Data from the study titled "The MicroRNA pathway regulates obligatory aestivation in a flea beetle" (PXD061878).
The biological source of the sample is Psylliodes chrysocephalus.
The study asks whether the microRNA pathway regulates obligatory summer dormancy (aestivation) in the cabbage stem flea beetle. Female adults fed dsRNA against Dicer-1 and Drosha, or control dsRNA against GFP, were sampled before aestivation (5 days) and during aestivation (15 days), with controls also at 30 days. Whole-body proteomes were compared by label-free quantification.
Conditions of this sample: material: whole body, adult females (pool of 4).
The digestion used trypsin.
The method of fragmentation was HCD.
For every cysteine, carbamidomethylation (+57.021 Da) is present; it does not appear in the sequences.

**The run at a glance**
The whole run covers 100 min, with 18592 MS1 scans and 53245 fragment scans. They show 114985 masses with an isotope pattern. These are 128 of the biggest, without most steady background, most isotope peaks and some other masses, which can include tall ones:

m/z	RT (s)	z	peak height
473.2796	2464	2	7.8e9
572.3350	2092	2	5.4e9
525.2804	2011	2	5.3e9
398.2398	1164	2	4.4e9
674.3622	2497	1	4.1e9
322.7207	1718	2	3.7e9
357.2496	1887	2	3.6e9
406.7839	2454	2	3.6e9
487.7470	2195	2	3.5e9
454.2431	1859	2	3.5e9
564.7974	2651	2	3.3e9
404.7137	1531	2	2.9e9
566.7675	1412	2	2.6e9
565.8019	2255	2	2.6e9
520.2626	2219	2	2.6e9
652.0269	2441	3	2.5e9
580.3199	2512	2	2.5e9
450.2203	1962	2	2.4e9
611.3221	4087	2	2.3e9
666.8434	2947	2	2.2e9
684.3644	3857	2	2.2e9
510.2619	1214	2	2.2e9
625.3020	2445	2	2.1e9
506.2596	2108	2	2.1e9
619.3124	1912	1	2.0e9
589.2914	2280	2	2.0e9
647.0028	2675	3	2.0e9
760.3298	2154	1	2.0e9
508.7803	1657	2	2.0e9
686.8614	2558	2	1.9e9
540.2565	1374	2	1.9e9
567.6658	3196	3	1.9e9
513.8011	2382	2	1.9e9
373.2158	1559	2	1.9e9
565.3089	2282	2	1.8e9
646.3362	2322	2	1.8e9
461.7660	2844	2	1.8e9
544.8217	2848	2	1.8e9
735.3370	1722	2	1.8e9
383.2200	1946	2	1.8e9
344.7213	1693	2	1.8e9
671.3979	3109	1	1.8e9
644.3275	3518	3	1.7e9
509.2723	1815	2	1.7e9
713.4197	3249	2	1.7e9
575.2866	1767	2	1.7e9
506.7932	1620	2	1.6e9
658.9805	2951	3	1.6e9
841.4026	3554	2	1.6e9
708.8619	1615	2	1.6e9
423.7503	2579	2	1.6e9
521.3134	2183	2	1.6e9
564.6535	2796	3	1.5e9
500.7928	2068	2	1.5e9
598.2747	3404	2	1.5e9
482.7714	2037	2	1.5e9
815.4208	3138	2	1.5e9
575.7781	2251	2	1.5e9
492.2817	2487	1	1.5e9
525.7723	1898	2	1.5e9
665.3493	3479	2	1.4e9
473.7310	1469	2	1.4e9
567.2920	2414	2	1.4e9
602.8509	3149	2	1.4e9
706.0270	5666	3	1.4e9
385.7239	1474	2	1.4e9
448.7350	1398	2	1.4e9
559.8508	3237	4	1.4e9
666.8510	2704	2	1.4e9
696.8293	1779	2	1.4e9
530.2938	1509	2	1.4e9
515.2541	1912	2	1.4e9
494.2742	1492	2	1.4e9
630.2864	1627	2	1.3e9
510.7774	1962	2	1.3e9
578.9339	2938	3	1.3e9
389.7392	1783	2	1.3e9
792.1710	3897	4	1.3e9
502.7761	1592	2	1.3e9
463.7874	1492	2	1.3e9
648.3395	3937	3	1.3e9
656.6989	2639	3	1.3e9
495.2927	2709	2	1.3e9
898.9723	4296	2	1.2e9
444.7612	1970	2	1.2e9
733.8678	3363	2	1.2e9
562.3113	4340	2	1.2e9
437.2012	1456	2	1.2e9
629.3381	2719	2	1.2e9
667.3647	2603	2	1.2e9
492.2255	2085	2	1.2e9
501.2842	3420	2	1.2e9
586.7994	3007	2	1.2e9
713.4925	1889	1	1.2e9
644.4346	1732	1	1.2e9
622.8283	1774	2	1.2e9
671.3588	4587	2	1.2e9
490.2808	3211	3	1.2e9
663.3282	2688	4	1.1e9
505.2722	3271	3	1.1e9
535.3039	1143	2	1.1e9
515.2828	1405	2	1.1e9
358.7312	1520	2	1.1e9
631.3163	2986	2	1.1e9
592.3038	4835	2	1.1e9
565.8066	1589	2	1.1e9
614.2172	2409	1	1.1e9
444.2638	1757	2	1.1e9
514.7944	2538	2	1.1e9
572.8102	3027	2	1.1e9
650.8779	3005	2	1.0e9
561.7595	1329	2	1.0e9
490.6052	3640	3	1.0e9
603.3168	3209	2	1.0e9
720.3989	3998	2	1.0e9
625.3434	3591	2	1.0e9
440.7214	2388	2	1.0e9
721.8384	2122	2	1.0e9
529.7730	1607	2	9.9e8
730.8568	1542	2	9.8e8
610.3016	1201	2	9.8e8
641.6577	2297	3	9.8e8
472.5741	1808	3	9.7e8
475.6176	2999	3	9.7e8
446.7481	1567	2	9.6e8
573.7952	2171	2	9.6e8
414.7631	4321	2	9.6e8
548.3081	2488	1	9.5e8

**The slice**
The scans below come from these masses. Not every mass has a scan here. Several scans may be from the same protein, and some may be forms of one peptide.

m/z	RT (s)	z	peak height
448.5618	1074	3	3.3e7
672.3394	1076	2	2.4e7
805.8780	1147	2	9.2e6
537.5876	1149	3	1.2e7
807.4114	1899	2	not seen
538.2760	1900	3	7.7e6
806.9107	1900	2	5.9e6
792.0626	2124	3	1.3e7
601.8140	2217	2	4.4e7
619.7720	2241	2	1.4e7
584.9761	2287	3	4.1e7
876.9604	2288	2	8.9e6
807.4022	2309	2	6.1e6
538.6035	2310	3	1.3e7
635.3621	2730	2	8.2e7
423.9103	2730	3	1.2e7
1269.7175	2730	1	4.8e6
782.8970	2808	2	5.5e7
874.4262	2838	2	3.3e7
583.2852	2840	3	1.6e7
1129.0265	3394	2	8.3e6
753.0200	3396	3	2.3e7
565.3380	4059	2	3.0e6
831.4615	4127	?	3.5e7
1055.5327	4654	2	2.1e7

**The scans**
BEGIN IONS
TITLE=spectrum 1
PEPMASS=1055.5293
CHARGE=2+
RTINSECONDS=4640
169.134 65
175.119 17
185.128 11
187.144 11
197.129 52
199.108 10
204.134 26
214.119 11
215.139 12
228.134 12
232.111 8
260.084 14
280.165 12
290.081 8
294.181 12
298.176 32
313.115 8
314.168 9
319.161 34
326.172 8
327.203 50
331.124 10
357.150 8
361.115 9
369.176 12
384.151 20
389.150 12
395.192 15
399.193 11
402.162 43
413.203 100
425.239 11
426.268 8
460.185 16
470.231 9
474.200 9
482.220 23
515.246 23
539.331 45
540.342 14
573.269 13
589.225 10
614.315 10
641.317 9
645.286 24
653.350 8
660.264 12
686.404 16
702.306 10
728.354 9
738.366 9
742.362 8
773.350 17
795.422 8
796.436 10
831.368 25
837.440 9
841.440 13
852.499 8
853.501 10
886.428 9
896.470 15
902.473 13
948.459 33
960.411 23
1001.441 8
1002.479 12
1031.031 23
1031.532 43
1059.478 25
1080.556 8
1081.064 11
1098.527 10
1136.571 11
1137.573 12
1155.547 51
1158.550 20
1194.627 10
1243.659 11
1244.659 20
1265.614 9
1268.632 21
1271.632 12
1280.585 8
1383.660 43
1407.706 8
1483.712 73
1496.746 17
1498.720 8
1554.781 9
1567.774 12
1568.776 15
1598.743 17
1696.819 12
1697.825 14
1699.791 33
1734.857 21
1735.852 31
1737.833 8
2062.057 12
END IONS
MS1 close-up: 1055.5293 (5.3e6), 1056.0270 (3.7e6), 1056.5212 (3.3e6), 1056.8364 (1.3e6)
Assignments:
413.20  int PVTD
1483.71  y12
197.13  b2-18
319.16  y3
1699.79  y14
948.46  y16(2+)
298.18  int TPV
204.13  y2
831.37  y6
1059.48  y8
645.29  y5
482.22  y4
960.41  y7
1158.55  y9
1598.74  y13
1271.63  y10
294.18  b3-18
215.14  b2
280.17  int TPV-18
187.14  a2
425.24  int PDLV
742.36  y12(2+)
653.35  int PDLVVE
326.17  int PDL
Match: LTPVTDPDLVVEWYYN(deam)GK, 0.90

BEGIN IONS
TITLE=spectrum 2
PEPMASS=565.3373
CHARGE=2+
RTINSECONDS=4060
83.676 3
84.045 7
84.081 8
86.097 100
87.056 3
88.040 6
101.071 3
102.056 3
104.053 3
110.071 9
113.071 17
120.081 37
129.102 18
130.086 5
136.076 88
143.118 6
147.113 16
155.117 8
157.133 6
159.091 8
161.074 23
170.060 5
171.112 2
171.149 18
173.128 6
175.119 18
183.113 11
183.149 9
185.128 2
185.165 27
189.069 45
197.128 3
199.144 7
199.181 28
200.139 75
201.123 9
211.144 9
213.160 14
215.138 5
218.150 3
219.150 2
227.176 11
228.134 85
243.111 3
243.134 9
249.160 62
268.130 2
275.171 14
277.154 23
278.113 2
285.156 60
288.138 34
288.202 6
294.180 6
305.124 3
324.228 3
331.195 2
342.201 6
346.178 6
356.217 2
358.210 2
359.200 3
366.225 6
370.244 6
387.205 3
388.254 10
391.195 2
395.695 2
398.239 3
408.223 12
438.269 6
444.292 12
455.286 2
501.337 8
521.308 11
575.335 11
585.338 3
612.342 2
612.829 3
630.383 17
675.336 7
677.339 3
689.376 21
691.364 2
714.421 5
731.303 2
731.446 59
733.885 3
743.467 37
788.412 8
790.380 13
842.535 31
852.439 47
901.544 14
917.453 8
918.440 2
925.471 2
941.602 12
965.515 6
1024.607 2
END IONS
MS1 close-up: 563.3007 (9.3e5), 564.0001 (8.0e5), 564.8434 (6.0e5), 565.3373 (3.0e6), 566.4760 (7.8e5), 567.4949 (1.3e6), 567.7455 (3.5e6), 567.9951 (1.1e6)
Assignments:
86.10  imm L/I
200.14  y2-18
189.07  b2
743.47  y7
288.14  b3
842.54  y8
161.07  a2
129.10  y1-18
630.38  y6
147.11  y1
275.17  y3
941.60  y9
388.25  y4
201.12  y2-17
84.08  imm K-17
501.34  y5
84.05  imm E-18
370.24  y4-18
342.20  int VLE
130.09  y1-17
387.21  b4
218.15  y2
102.06  imm E
104.05  imm M
356.22  int LEI
455.29  int VLEI
Match: GMVVLEILGAK, 0.99

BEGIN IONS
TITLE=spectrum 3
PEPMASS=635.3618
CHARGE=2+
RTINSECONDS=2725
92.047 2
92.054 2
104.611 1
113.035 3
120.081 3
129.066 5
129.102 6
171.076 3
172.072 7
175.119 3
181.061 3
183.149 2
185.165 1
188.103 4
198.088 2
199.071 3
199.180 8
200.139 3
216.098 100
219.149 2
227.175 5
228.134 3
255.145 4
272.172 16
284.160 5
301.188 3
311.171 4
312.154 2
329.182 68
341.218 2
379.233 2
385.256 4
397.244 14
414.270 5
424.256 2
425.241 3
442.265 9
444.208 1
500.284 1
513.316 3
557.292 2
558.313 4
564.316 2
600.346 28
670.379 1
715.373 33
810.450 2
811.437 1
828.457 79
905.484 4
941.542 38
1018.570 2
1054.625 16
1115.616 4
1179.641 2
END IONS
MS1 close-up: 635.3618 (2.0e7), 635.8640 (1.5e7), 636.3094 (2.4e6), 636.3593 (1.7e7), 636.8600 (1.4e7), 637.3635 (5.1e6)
Assignments:
216.10  b2
828.46  y7
329.18  b3
941.54  y8
715.37  y6
600.35  y5
1054.63  y9
272.17  y2
442.27  b4
199.18  int LI-28
227.18  int LI
414.27  a4
385.26  y3
188.10  a2
255.15  y2-17
311.17  b3-18
301.19  a3
228.13  int NL
175.12  y1
199.07  b2-17
513.32  y4
200.14  int NL-28
425.24  b4-17
312.15  b3-17
341.22  int NLI
198.09  b2-18
810.45  y7-18
424.26  b4-18
670.38  b6
444.21  int LDSQ
811.44  y7-17
Match: TNLILDSQLPR, 0.99

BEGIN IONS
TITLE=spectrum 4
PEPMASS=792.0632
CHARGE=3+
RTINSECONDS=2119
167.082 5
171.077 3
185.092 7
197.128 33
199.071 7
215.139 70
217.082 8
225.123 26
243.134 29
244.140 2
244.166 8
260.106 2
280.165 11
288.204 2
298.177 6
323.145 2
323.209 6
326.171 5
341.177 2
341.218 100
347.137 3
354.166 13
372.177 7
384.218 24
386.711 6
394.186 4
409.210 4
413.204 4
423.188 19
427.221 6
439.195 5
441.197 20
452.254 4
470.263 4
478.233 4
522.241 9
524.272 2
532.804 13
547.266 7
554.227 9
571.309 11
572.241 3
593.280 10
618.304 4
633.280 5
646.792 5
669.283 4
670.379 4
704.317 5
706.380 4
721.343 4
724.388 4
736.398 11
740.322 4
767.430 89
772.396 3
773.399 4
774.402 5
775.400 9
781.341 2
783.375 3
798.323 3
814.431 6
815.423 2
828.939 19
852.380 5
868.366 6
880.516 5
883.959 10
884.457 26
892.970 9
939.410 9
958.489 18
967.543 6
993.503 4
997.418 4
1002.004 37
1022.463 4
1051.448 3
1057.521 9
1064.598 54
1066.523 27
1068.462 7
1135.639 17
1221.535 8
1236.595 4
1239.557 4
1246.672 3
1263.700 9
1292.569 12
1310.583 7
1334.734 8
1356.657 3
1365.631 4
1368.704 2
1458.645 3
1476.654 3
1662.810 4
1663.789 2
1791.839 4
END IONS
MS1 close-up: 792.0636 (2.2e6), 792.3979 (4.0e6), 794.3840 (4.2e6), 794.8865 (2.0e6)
Assignments:
341.22  y3
767.43  y7
215.14  a2
1064.60  y10
1002.00  y19(2+)
197.13  int PV
243.13  b2
1066.52  y20(2+)
225.12  b2-18
884.46  y17-17(2+)
384.22  y7(2+)
441.20  b4-18
828.94  y16(2+)
958.49  y18(2+)
1135.64  y11
354.17  b3-18
532.80  y10(2+)
1292.57  b12-18
736.40  y14(2+)
280.17  int PSI-18
571.31  y5
883.96  y17-18(2+)
1263.70  y12
892.97  y17(2+)
1057.52  y20-18(2+)
244.17  y2
1334.73  y13
217.08  int ES
1221.54  b11-18
1310.58  b12
185.09  int PS
199.07  int ES-18
372.18  b3
298.18  int PSI
967.54  y9
427.22  int PVTE
323.21  y3-18
704.32  b13(2+)
167.08  int PS-18
880.52  y8
646.79  b12-18(2+)
452.25  y4-18
1239.56  b11
993.50  y19-17(2+)
670.38  y6
470.26  y4
394.19  int GQHA
572.24  b5-18
1246.67  y12-17
347.14  int SMQ
1476.65  b14-18
260.11  int MQ
524.27  int PVTEP
323.15  int GQH
Match: ELESMQGQHAQAPSIPVTEPPK, 0.99

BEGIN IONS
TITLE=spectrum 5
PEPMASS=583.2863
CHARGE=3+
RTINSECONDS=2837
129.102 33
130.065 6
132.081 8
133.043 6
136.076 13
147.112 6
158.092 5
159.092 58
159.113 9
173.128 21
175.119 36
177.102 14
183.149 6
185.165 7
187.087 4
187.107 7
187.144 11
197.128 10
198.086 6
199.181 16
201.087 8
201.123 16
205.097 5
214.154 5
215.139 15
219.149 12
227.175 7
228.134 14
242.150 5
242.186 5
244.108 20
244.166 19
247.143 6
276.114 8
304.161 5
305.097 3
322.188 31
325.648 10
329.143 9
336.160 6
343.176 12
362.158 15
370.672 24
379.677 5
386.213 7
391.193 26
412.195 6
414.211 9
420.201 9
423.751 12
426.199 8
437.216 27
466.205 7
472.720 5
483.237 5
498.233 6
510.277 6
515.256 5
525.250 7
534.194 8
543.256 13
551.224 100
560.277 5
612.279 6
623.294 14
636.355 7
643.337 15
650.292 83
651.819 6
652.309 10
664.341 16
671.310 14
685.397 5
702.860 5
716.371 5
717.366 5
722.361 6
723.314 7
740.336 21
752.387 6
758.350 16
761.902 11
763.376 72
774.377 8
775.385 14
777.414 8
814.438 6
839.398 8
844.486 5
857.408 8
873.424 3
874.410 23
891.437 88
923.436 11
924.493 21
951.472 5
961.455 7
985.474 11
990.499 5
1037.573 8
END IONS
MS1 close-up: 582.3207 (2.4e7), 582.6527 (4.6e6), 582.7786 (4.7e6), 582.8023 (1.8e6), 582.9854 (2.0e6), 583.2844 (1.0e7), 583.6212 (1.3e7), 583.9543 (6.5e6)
Assignments:
551.22  y4
891.44  y7
650.29  y5
763.38  y6
159.09  imm W
175.12  y1
437.22  y7-18(2+)
391.19  y3
874.41  y7-17
740.34  b7-18
244.11  b2
758.35  b7
671.31  b6
228.13  int VQ
543.26  b5
343.18  b3
985.47  b9
325.65  y5(2+)
159.11  int SV-28
414.21  b4
329.14  int AEQ
276.11  y4(2+)
534.19  y4-17
857.41  b8
201.09  int AE
839.40  b8-18
187.11  int SV
525.25  b5-18
133.04  imm C(cam)
242.15  int QL
304.16  y2
990.50  y8
214.15  int QL-28
158.09  y1-17
873.42  y7-18
Match: WGVAEQSVQLVCSER, 0.99

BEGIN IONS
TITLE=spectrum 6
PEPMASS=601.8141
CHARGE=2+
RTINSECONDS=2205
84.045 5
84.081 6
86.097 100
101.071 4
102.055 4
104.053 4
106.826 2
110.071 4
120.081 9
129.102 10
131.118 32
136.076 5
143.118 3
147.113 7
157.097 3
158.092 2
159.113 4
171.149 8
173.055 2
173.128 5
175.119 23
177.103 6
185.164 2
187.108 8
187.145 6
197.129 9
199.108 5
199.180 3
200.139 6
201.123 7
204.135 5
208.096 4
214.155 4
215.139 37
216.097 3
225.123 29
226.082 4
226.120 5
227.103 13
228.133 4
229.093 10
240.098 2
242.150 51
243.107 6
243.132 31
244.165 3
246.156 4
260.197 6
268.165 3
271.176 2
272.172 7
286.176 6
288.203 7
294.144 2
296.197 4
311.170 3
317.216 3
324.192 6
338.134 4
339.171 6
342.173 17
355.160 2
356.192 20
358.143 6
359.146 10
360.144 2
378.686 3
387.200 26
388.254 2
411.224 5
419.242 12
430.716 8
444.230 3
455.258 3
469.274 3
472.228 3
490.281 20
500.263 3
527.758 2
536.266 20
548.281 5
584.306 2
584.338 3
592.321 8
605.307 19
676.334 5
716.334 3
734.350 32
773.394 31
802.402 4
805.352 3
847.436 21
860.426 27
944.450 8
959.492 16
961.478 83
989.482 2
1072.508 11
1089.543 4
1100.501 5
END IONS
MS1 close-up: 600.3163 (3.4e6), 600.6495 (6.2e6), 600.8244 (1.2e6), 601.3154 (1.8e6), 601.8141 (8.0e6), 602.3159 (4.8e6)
Assignments:
86.10  imm L/I
961.48  y8
242.15  b2
215.14  int LE-28
734.35  y6
243.13  int LE
225.12  b2-17
175.12  y1
847.44  y7
536.27  y9-18(2+)
356.19  b3
490.28  y4
605.31  y5
419.24  y3
1072.51  y9-17
944.45  y8-17
288.20  y2
200.14  int NL-28
243.11  int QN
84.05  imm E-18
102.06  imm E
104.05  imm M
101.07  imm Q
214.16  a2
1089.54  y9
228.13  int NL
716.33  y6-18
469.27  b4
271.18  y2-17
158.09  y1-17
Match: IQNLEDAMIR, 0.99

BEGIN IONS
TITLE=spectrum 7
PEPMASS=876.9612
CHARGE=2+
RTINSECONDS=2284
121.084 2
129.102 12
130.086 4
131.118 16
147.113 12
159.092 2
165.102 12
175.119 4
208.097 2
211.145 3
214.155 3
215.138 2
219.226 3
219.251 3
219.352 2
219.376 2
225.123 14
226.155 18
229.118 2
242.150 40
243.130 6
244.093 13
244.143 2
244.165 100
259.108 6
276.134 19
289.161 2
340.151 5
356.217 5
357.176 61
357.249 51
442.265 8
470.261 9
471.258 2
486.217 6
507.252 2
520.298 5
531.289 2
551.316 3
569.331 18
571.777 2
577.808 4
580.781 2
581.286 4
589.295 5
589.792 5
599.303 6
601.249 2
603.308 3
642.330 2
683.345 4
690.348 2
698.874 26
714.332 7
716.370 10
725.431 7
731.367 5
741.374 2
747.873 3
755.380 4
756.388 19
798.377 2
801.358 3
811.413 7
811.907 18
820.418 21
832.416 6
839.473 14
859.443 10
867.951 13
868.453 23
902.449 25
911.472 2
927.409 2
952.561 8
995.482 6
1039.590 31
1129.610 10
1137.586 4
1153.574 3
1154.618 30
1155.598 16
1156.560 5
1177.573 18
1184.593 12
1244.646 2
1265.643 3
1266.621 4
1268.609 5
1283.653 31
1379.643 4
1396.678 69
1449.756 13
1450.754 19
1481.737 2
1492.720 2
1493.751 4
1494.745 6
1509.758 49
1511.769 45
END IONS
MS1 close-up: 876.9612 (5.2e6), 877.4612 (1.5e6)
Assignments:
244.17  y2
1396.68  b12
357.18  b3
357.25  y3
1509.76  b13
1511.77  y13
242.15  b2
1039.59  y9
1283.65  y11
1154.62  y10
698.87  y12(2+)
868.45  p-17(2+)
820.42  y14(2+)
756.39  y13(2+)
569.33  y5
226.16  y2-18
811.91  y14-17(2+)
225.12  b2-17
839.47  y7
867.95  p-18(2+)
244.09  int QD
147.11  y1
1184.59  b10
129.10  y1-18
470.26  b4
952.56  y8
442.27  a4
714.33  b6
811.41  y14-18(2+)
725.43  y6
599.30  b5
486.22  int QDLE
1494.75  y13-17
340.15  b3-17
520.30  y9(2+)
1493.75  y13-18
1266.62  y11-17
130.09  y1-17
1137.59  y10-17
1379.64  b12-17
577.81  y10(2+)
755.38  b13(2+)
214.16  a2
1265.64  y11-18
747.87  y13-17(2+)
801.36  b7
551.32  y5-18
211.15  int LP
229.12  int DL
642.33  y11(2+)
1492.72  b13-17
Match: IQDLEDSLNRPDLPK, 0.99

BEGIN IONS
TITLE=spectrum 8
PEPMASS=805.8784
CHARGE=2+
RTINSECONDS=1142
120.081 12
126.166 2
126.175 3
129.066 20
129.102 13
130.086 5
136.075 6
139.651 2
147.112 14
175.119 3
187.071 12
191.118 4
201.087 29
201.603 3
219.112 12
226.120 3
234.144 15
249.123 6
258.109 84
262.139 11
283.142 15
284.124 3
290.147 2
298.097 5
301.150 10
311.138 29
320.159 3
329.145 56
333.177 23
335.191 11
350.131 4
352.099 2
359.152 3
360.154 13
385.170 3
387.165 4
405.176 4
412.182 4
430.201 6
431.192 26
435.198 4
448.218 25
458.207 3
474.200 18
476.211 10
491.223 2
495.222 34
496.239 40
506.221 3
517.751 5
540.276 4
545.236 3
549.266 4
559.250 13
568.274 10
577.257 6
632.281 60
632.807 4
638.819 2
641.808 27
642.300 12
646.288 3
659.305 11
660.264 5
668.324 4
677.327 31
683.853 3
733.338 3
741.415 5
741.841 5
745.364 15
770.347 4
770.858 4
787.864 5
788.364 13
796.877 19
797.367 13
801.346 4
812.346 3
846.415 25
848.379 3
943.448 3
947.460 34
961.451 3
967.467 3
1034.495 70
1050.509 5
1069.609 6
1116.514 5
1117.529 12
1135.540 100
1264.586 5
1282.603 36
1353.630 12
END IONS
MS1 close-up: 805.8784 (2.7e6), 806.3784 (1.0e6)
Assignments:
1135.54  y10
258.11  b3
1034.50  y9
632.28  y5
329.15  b4
1282.60  y11
495.22  y4
947.46  y8
677.33  y12(2+)
311.14  b4-18
201.09  int EA
641.81  y11(2+)
846.42  y7
448.22  a5
129.07  b2
796.88  p-18(2+)
745.36  y6
234.14  y2
147.11  y1
129.10  y1-18
797.37  p-17(2+)
559.25  b6-18
120.08  imm F
187.07  int GE
1117.53  y10-18
219.11  int AF
1353.63  y12
335.19  y3
568.27  y10(2+)
476.21  b5
301.15  a4
249.12  int FT
577.26  b6
1116.51  b11
741.84  y13(2+)
517.75  y9(2+)
1264.59  y11-18
130.09  y1-17
298.10  int HC
191.12  int AF-28
770.35  y14(2+)
405.18  int GEAF
668.32  y12-18(2+)
632.81  y11-18(2+)
549.27  a6
320.16  int AFT
961.45  b10-18
458.21  b5-18
733.34  y13-17(2+)
848.38  b9-18
646.29  b7-18
Match: AGEAFTSTTIHCTSK, 0.99

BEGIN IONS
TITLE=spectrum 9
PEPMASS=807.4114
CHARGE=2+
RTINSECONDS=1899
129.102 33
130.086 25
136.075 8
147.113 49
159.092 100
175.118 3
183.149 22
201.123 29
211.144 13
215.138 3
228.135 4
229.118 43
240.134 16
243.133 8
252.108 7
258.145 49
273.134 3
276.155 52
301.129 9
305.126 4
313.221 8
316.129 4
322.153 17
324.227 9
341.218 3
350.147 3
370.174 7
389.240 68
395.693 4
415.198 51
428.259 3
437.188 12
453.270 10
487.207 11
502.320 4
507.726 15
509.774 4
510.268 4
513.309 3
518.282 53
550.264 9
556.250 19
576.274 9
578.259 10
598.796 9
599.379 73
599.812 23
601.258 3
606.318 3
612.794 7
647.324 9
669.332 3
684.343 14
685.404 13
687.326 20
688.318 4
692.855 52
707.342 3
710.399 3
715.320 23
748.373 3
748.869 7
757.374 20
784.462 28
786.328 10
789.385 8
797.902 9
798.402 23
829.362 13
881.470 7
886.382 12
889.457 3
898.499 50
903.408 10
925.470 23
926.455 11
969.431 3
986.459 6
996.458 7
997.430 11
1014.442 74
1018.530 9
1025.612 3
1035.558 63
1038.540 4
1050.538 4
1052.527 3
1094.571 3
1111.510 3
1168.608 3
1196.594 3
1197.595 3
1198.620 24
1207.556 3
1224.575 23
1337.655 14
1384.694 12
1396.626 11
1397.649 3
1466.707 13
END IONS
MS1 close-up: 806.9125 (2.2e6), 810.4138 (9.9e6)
Assignments:
159.09  imm W
1014.44  b8
599.38  y5
389.24  y3
1035.56  y9
518.28  y9(2+)
692.86  y11(2+)
276.16  y2
415.20  b3
898.50  y8
258.15  y2-18
147.11  y1
229.12  b2
129.10  y1-18
201.12  a2
784.46  y7
130.09  y1-17
1198.62  y10
798.40  p-17(2+)
1224.58  b10
715.32  b5
599.81  y10(2+)
183.15  int PI-28
687.33  a5
757.37  y12(2+)
556.25  b9(2+)
322.15  int WY-28
507.73  b8(2+)
684.34  y11-17(2+)
1337.66  b11
829.36  b6
1466.71  b12
211.14  int PI
437.19  int HNGQ
886.38  b7
1384.69  y11
487.21  int WYH
453.27  int PILE
578.26  b4
1018.53  y9-17
797.90  p-18(2+)
550.26  a4
324.23  int PIL
301.13  int YH
243.13  int LE
136.08  imm Y
881.47  y8-17
748.87  y12-17(2+)
252.11  int HN
612.79  b10(2+)
509.77  y9-17(2+)
316.13  int EW
502.32  y4
215.14  int LE-28
748.37  y12-18(2+)
1207.56  b10-17
273.13  int YH-28
350.15  int WY
669.33  b11(2+)
Match: VEWYHNGQPILEK picked at isotope +1, 0.99

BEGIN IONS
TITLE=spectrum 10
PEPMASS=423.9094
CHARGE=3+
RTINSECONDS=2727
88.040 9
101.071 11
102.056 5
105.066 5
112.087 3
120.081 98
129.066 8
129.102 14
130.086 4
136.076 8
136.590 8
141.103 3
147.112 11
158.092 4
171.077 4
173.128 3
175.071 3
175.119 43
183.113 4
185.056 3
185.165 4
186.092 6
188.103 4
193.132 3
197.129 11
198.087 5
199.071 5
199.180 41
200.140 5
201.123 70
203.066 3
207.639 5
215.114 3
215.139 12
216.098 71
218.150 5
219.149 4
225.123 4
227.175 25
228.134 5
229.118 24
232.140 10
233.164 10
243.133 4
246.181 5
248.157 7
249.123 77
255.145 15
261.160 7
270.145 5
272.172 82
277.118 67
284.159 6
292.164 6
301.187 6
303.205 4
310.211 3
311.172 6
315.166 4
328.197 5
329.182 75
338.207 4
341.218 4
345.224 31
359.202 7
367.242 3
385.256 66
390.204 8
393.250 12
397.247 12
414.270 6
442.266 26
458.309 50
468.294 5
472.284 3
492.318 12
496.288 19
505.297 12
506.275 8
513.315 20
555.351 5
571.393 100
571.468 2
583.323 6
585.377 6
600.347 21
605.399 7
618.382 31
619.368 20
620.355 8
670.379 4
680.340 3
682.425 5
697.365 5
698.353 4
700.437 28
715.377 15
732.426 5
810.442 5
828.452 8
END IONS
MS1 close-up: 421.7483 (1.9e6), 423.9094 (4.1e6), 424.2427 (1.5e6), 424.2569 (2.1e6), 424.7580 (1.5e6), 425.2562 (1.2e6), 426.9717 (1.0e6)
Same neutral mass as scan 3, at another charge and at about the same time. The peaks in common include scan 3's b6, y1, y2, y3, y4, y5, y6 and y7.
Assignments:
272.17  y2
329.18  b3
216.10  b2
385.26  y3
175.12  y1
442.27  b4
600.35  y5
513.32  y4
496.29  y4-17
255.15  y2-17
715.38  y6
101.07  imm Q
88.04  imm D
828.45  y7
136.59  y2(2+)
583.32  y5-17
311.17  b3-18
292.16  y5-17(2+)
414.27  a4
301.19  a3
810.44  y7-18
198.09  b2-18
199.07  b2-17
555.35  b5
697.37  y6-18
341.22  int NLI
670.38  b6
698.35  y6-17
158.09  y1-17
188.10  a2
112.09  imm R-17
193.13  y3(2+)
Match: TNLILDSQLPR, 0.99

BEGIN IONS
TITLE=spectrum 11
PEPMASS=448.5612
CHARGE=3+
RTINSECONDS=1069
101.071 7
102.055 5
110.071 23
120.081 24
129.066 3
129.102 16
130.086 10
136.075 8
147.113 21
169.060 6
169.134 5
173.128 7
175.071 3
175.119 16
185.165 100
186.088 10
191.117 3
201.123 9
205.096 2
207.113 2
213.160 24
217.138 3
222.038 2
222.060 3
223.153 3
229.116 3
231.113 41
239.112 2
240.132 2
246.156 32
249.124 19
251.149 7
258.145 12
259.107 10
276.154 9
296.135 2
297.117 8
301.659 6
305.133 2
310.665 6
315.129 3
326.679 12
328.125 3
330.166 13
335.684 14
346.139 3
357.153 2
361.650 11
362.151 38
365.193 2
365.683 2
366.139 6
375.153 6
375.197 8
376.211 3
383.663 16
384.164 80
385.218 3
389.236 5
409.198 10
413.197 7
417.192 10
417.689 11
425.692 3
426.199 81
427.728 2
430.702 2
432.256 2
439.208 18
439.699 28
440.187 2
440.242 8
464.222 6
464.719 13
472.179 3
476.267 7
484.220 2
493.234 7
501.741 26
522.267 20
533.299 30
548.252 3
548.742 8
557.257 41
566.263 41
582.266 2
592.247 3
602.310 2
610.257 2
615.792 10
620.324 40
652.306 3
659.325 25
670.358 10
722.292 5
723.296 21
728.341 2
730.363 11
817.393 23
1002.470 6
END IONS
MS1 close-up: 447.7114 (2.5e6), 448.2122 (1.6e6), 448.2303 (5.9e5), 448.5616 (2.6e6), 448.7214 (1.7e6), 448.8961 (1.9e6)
Assignments:
185.17  a2
566.26  y10(2+)
557.26  y10-18(2+)
246.16  y2
501.74  y9(2+)
659.33  y5
213.16  b2
120.08  imm F
110.07  imm H
817.39  y7
522.27  y4
175.12  y1
464.72  y8-17(2+)
330.17  y5(2+)
730.36  y6
615.79  y11(2+)
409.20  y7(2+)
297.12  int EGQ-18
375.20  y3
101.07  imm Q
464.22  y8-18(2+)
1002.47  y9
102.06  imm E
315.13  int EGQ
296.14  int SAH
365.68  y6(2+)
Match: LVEGQSAHFEAR, 0.99

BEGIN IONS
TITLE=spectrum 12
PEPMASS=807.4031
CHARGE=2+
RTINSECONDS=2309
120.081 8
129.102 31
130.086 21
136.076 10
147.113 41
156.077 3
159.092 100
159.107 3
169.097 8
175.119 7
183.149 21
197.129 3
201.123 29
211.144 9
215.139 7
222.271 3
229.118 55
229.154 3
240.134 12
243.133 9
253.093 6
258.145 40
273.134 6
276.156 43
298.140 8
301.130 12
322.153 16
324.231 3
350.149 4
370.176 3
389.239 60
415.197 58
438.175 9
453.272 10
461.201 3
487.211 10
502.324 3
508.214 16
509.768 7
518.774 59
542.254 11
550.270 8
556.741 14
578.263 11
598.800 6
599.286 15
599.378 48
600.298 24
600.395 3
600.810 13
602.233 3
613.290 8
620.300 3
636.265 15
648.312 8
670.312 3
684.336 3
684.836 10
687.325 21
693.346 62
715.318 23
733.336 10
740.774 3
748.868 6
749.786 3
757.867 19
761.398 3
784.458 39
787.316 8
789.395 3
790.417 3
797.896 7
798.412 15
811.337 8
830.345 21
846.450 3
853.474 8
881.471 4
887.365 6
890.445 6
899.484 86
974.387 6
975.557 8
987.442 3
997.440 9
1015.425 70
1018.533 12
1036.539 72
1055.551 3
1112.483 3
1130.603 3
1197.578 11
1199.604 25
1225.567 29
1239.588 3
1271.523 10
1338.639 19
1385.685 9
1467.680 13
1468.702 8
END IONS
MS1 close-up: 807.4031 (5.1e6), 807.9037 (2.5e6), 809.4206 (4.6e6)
Assignments:
159.09  imm W
899.48  y8
1036.54  y9
1015.43  b8
693.35  y11(2+)
389.24  y3
518.77  y9(2+)
415.20  b3
229.12  b2
599.38  y5
276.16  y2
147.11  y1
258.15  y2-18
784.46  y7
129.10  y1-18
201.12  a2
1225.57  b10
1199.60  y10
715.32  b5
130.09  y1-17
830.35  b6
687.33  a5
183.15  int PI-28
757.87  y12(2+)
1338.64  b11
322.15  int WY-28
508.21  b8(2+)
556.74  b9(2+)
1467.68  b12
301.13  int YH
1018.53  y9-18
578.26  b4
136.08  imm Y
684.84  y11-17(2+)
453.27  int PILE
487.21  int WYH
438.18  int HN(deam)GQ
243.13  int LE
211.14  int PI
1385.69  y11
613.29  b10(2+)
509.77  y9-18(2+)
215.14  int LE-28
253.09  int HN(deam)
273.13  int YH-28
748.87  y12-18(2+)
887.37  b7
350.15  int WY
881.47  y8-18
684.34  y11-18(2+)
602.23  int WYHN(deam)
324.23  int PIL
502.32  y4
1112.48  b9
Match: VEWYHN(deam)GQPILEK, 0.99

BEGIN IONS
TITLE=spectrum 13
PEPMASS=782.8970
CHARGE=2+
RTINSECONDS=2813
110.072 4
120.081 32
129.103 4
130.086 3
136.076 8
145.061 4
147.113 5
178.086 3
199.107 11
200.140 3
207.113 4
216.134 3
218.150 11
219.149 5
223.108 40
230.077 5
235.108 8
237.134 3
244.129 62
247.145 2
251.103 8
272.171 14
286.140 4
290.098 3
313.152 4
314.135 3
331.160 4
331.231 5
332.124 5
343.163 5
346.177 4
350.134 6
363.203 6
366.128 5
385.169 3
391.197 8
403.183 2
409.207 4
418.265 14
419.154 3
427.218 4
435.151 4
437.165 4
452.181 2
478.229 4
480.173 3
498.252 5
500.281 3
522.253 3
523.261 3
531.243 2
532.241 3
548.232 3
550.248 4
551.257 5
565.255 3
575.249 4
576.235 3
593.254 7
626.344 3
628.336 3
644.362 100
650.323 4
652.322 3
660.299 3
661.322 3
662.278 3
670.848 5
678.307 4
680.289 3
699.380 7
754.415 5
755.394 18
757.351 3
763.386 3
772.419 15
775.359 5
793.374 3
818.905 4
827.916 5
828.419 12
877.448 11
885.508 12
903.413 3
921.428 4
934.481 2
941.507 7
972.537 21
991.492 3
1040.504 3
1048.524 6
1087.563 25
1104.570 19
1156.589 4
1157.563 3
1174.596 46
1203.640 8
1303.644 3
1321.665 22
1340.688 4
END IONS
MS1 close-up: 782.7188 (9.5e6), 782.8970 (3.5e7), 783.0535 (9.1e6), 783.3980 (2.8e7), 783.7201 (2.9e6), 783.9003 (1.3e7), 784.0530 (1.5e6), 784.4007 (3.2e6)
Assignments:
644.36  y6
244.13  b3
1174.60  y11
120.08  imm F
1087.56  y10
1321.67  y12
972.54  y9
755.39  y7-17
772.42  y7
418.27  y4
885.51  y8
218.15  y2
235.11  int FS
391.20  b4
593.25  b6
350.13  int FSD
363.20  a4
147.11  y1
754.42  y7-18
219.15  int VF-28
498.25  int PESLA
332.12  int FSD-18
775.36  b8-18
331.23  y3
1156.59  y11-18
575.25  b6-18
207.11  int FS-28
437.17  int FSDS
478.23  b5
427.22  int PESL
129.10  y1-18
145.06  b2
921.43  b9
793.37  b8
216.13  a3
680.29  b7
1157.56  y11-17
130.09  y1-17
314.14  int PES
290.10  int SDS
903.41  b9-18
662.28  b7-18
1303.64  y12-18
200.14  y2-18
403.18  int SDSL
247.15  int VF
Match: SGVFSDSLQPESLAK, 0.99

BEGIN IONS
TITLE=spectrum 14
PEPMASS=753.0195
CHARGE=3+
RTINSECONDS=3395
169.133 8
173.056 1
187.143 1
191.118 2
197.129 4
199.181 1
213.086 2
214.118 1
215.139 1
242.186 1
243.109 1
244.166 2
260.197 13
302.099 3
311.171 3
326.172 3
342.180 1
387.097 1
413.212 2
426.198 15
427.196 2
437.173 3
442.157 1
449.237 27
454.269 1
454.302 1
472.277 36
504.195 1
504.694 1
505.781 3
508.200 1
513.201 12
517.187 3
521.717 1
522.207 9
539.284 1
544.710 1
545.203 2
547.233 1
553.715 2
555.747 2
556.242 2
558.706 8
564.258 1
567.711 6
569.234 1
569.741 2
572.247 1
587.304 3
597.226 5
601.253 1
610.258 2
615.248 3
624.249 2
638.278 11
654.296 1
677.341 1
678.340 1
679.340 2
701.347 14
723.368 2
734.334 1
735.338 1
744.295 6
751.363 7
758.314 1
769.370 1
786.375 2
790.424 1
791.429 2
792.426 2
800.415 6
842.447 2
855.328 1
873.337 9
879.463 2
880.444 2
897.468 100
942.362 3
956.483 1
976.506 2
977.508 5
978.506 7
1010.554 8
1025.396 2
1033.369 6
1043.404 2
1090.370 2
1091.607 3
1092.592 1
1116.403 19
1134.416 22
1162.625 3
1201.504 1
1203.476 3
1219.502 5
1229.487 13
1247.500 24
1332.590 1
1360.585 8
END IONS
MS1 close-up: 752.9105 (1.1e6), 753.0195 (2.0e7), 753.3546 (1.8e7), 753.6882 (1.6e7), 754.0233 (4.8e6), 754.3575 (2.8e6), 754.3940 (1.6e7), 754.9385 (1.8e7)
Assignments:
897.47  y8
472.28  y4
449.24  y8(2+)
1247.50  b11
1134.42  b10
1116.40  b10-18
426.20  int PVND
701.35  y6
260.20  y2
1229.49  b11-18
638.28  int PVNDPD
873.34  b8
169.13  int PV-28
558.71  b10-18(2+)
1360.59  b12
1010.55  y9
567.71  b10(2+)
800.42  y7
744.30  b7
1033.37  b9
597.23  b6
1219.50  a11
197.13  int PV
587.30  y5
615.25  b11-18(2+)
517.19  b9(2+)
326.17  int PDL
437.17  b8(2+)
505.78  y9(2+)
302.10  b3
311.17  int PVN
879.46  y8-18
213.09  int DP
880.44  y8-17
624.25  b11(2+)
187.14  int TL-28
442.16  b5-18
173.06  b2
1332.59  a12
454.27  y4-18
569.23  a6
214.12  int VN
855.33  b8-18
242.19  y2-18
215.14  int TL
Match: DGESAHFECTLIPVNDPDLK, 0.99

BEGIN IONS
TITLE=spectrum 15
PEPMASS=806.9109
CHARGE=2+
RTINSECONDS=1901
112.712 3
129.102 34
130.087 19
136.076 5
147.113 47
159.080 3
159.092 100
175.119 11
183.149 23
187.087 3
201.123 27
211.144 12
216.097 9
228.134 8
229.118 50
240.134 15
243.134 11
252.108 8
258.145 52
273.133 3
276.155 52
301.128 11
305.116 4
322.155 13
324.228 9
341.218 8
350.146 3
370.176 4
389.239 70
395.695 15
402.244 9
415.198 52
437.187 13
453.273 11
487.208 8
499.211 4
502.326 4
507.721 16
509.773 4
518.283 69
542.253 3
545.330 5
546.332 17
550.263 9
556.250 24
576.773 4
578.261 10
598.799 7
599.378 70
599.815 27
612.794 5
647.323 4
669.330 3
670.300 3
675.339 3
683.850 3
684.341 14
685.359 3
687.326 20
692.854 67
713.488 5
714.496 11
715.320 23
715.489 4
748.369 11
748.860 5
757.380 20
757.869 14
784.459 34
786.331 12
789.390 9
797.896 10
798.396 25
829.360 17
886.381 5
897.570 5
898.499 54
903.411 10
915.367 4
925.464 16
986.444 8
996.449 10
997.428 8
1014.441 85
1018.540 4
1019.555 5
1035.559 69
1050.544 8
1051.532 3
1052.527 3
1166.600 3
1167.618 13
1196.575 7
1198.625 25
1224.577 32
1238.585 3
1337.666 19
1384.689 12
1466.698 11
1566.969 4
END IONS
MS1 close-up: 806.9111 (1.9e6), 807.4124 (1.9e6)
Compared with scan 12, the neutral mass is about 0.98 Da lighter. Shared peaks include that scan's b4, b5, y1, y2, y3, y4, y5 and y7. Shifted by that mass, divided by the ion's charge: scan 12's b6 to 829.36, b7 to 886.38, b8 to 1014.44, b8(2+) to 507.72, b9(2+) to 556.25.
Assignments:
159.09  imm W
1014.44  b8
599.38  y5
389.24  y3
1035.56  y9
518.28  y9(2+)
692.85  y11(2+)
898.50  y8
258.15  y2-18
276.16  y2
415.20  b3
229.12  b2
147.11  y1
129.10  y1-18
784.46  y7
1224.58  b10
201.12  a2
599.82  y10(2+)
798.40  p-17(2+)
1198.63  y10
556.25  b9(2+)
715.32  b5
183.15  int PI-28
757.38  y12(2+)
687.33  a5
130.09  y1-17
1337.67  b11
829.36  b6
507.72  b8(2+)
684.34  y11-17(2+)
437.19  int HNGQ
211.14  int PI
1384.69  y11
1466.70  b12
243.13  int LE
748.37  y12-18(2+)
453.27  int PILE
301.13  int YH
578.26  b4
797.90  p-18(2+)
550.26  a4
324.23  int PIL
252.11  int HN
487.21  int WYH
997.43  b8-17
986.44  a8
748.86  y12-17(2+)
886.38  b7
612.79  b10(2+)
136.08  imm Y
509.77  y9-17(2+)
502.33  y4
499.21  b8-17(2+)
1018.54  y9-17
683.85  y11-18(2+)
669.33  b11(2+)
273.13  int YH-28
Match: VEWYHNGQPILEK, 0.99

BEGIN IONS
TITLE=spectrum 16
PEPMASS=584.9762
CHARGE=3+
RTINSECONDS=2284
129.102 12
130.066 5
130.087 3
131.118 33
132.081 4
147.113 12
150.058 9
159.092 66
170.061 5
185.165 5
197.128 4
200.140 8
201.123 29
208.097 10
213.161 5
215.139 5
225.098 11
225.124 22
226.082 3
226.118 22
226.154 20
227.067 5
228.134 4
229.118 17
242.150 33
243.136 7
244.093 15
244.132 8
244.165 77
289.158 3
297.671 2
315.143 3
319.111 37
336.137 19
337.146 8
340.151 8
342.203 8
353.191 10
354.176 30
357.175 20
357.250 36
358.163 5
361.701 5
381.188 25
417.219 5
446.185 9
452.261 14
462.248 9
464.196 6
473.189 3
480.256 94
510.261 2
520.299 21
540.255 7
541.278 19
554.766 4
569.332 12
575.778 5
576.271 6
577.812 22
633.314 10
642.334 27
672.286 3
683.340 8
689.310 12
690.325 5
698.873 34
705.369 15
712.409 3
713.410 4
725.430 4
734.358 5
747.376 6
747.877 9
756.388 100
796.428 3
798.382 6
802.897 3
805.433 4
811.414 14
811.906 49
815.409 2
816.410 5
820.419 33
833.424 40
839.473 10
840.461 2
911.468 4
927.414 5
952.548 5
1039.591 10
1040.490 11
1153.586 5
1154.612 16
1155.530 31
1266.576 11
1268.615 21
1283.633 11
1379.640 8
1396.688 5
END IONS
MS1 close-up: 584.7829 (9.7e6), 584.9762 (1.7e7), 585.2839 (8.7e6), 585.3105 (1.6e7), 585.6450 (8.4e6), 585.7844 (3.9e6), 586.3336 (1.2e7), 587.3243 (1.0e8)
The same neutral mass as scan 7, at another charge and at about the same time. Recurring here: that scan's y9, y9(2+), y10, y10(2+), y11(2+), y12(2+), y13(2+) and y14(2+).
Assignments:
756.39  y13(2+)
244.17  y2
811.91  y14-17(2+)
357.25  y3
698.87  y12(2+)
242.15  b2
820.42  y14(2+)
201.12  int SL
642.33  y11(2+)
577.81  y10(2+)
225.12  b2-17
520.30  y9(2+)
226.15  y2-18
357.18  b3
229.12  int DL
1154.61  y10
244.09  int QD
811.41  y14-18(2+)
147.11  y1
129.10  y1-18
569.33  y5
1039.59  y9
839.47  y7
747.88  y13-17(2+)
340.15  b3-17
200.14  int LN-28
1379.64  b12-17
243.14  int LE
747.38  y13-18(2+)
358.16  int DLE
690.33  b12-17(2+)
215.14  int LE-28
228.13  int LN
725.43  y6
130.09  y1-17
473.19  int DLED
Match: IQDLEDSLNRPDLPK, 0.99

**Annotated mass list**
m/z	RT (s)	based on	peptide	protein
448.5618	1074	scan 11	LVEGQSAHFEAR	Titin (A0A9P0D1M7)
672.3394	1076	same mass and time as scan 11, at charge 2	LVEGQSAHFEAR	Titin (A0A9P0D1M7)
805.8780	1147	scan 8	AGEAFTSTTIHCTSK	Titin (A0A9P0D1M7)
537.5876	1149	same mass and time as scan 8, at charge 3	AGEAFTSTTIHCTSK	Titin (A0A9P0D1M7)
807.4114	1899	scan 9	VEWYHNGQPILEK picked at isotope +1	Titin (A0A9P0D1M7)
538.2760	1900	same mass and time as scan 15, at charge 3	VEWYHNGQPILEK	Titin (A0A9P0D1M7)
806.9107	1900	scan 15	VEWYHNGQPILEK	Titin (A0A9P0D1M7)
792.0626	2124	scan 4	ELESMQGQHAQAPSIPVTEPPK	Titin (A0A9P0D1M7)
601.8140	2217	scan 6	IQNLEDAMIR	Titin (A0A9P0D1M7)
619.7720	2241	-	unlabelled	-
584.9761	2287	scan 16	IQDLEDSLNRPDLPK	Titin (A0A9P0D1M7)
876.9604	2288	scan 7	IQDLEDSLNRPDLPK	Titin (A0A9P0D1M7)
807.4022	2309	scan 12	VEWYHN(deam)GQPILEK	Titin (A0A9P0D1M7)
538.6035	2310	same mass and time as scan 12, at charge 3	VEWYHN(deam)GQPILEK	Titin (A0A9P0D1M7)
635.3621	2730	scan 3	TNLILDSQLPR	Titin (A0A9P0D1M7)
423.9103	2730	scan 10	TNLILDSQLPR	Titin (A0A9P0D1M7)
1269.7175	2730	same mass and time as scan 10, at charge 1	TNLILDSQLPR	Titin (A0A9P0D1M7)
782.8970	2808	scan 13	SGVFSDSLQPESLAK	Titin (A0A9P0D1M7)
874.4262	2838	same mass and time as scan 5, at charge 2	WGVAEQSVQLVCSER	Titin (A0A9P0D1M7)
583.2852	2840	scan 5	WGVAEQSVQLVCSER	Titin (A0A9P0D1M7)
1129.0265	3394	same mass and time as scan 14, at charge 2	DGESAHFECTLIPVNDPDLK	Titin (A0A9P0D1M7)
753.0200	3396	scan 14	DGESAHFECTLIPVNDPDLK	Titin (A0A9P0D1M7)
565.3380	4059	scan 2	GMVVLEILGAK	Titin (A0A9P0D1M7)
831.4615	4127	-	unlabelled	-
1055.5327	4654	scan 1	LTPVTDPDLVVEWYYN(deam)GK	Titin (A0A9P0D1M7)

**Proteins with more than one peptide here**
- Scans 1, 2, 3, 4, 5, 6, 7, 8, 9, 10, 11, 12, 13, 14, 15 and 16: 12 peptides of Titin (PSYICH_LOCUS13344, A0A9P0D1M7). These scans cover residues 2954-2968, 2987-3001, 3066-3076, 3091-3105, 3125-3157, 3207-3221, 3224-3245, 3256-3285, 3340-3350 and 3359-3368 of its 4818 residues.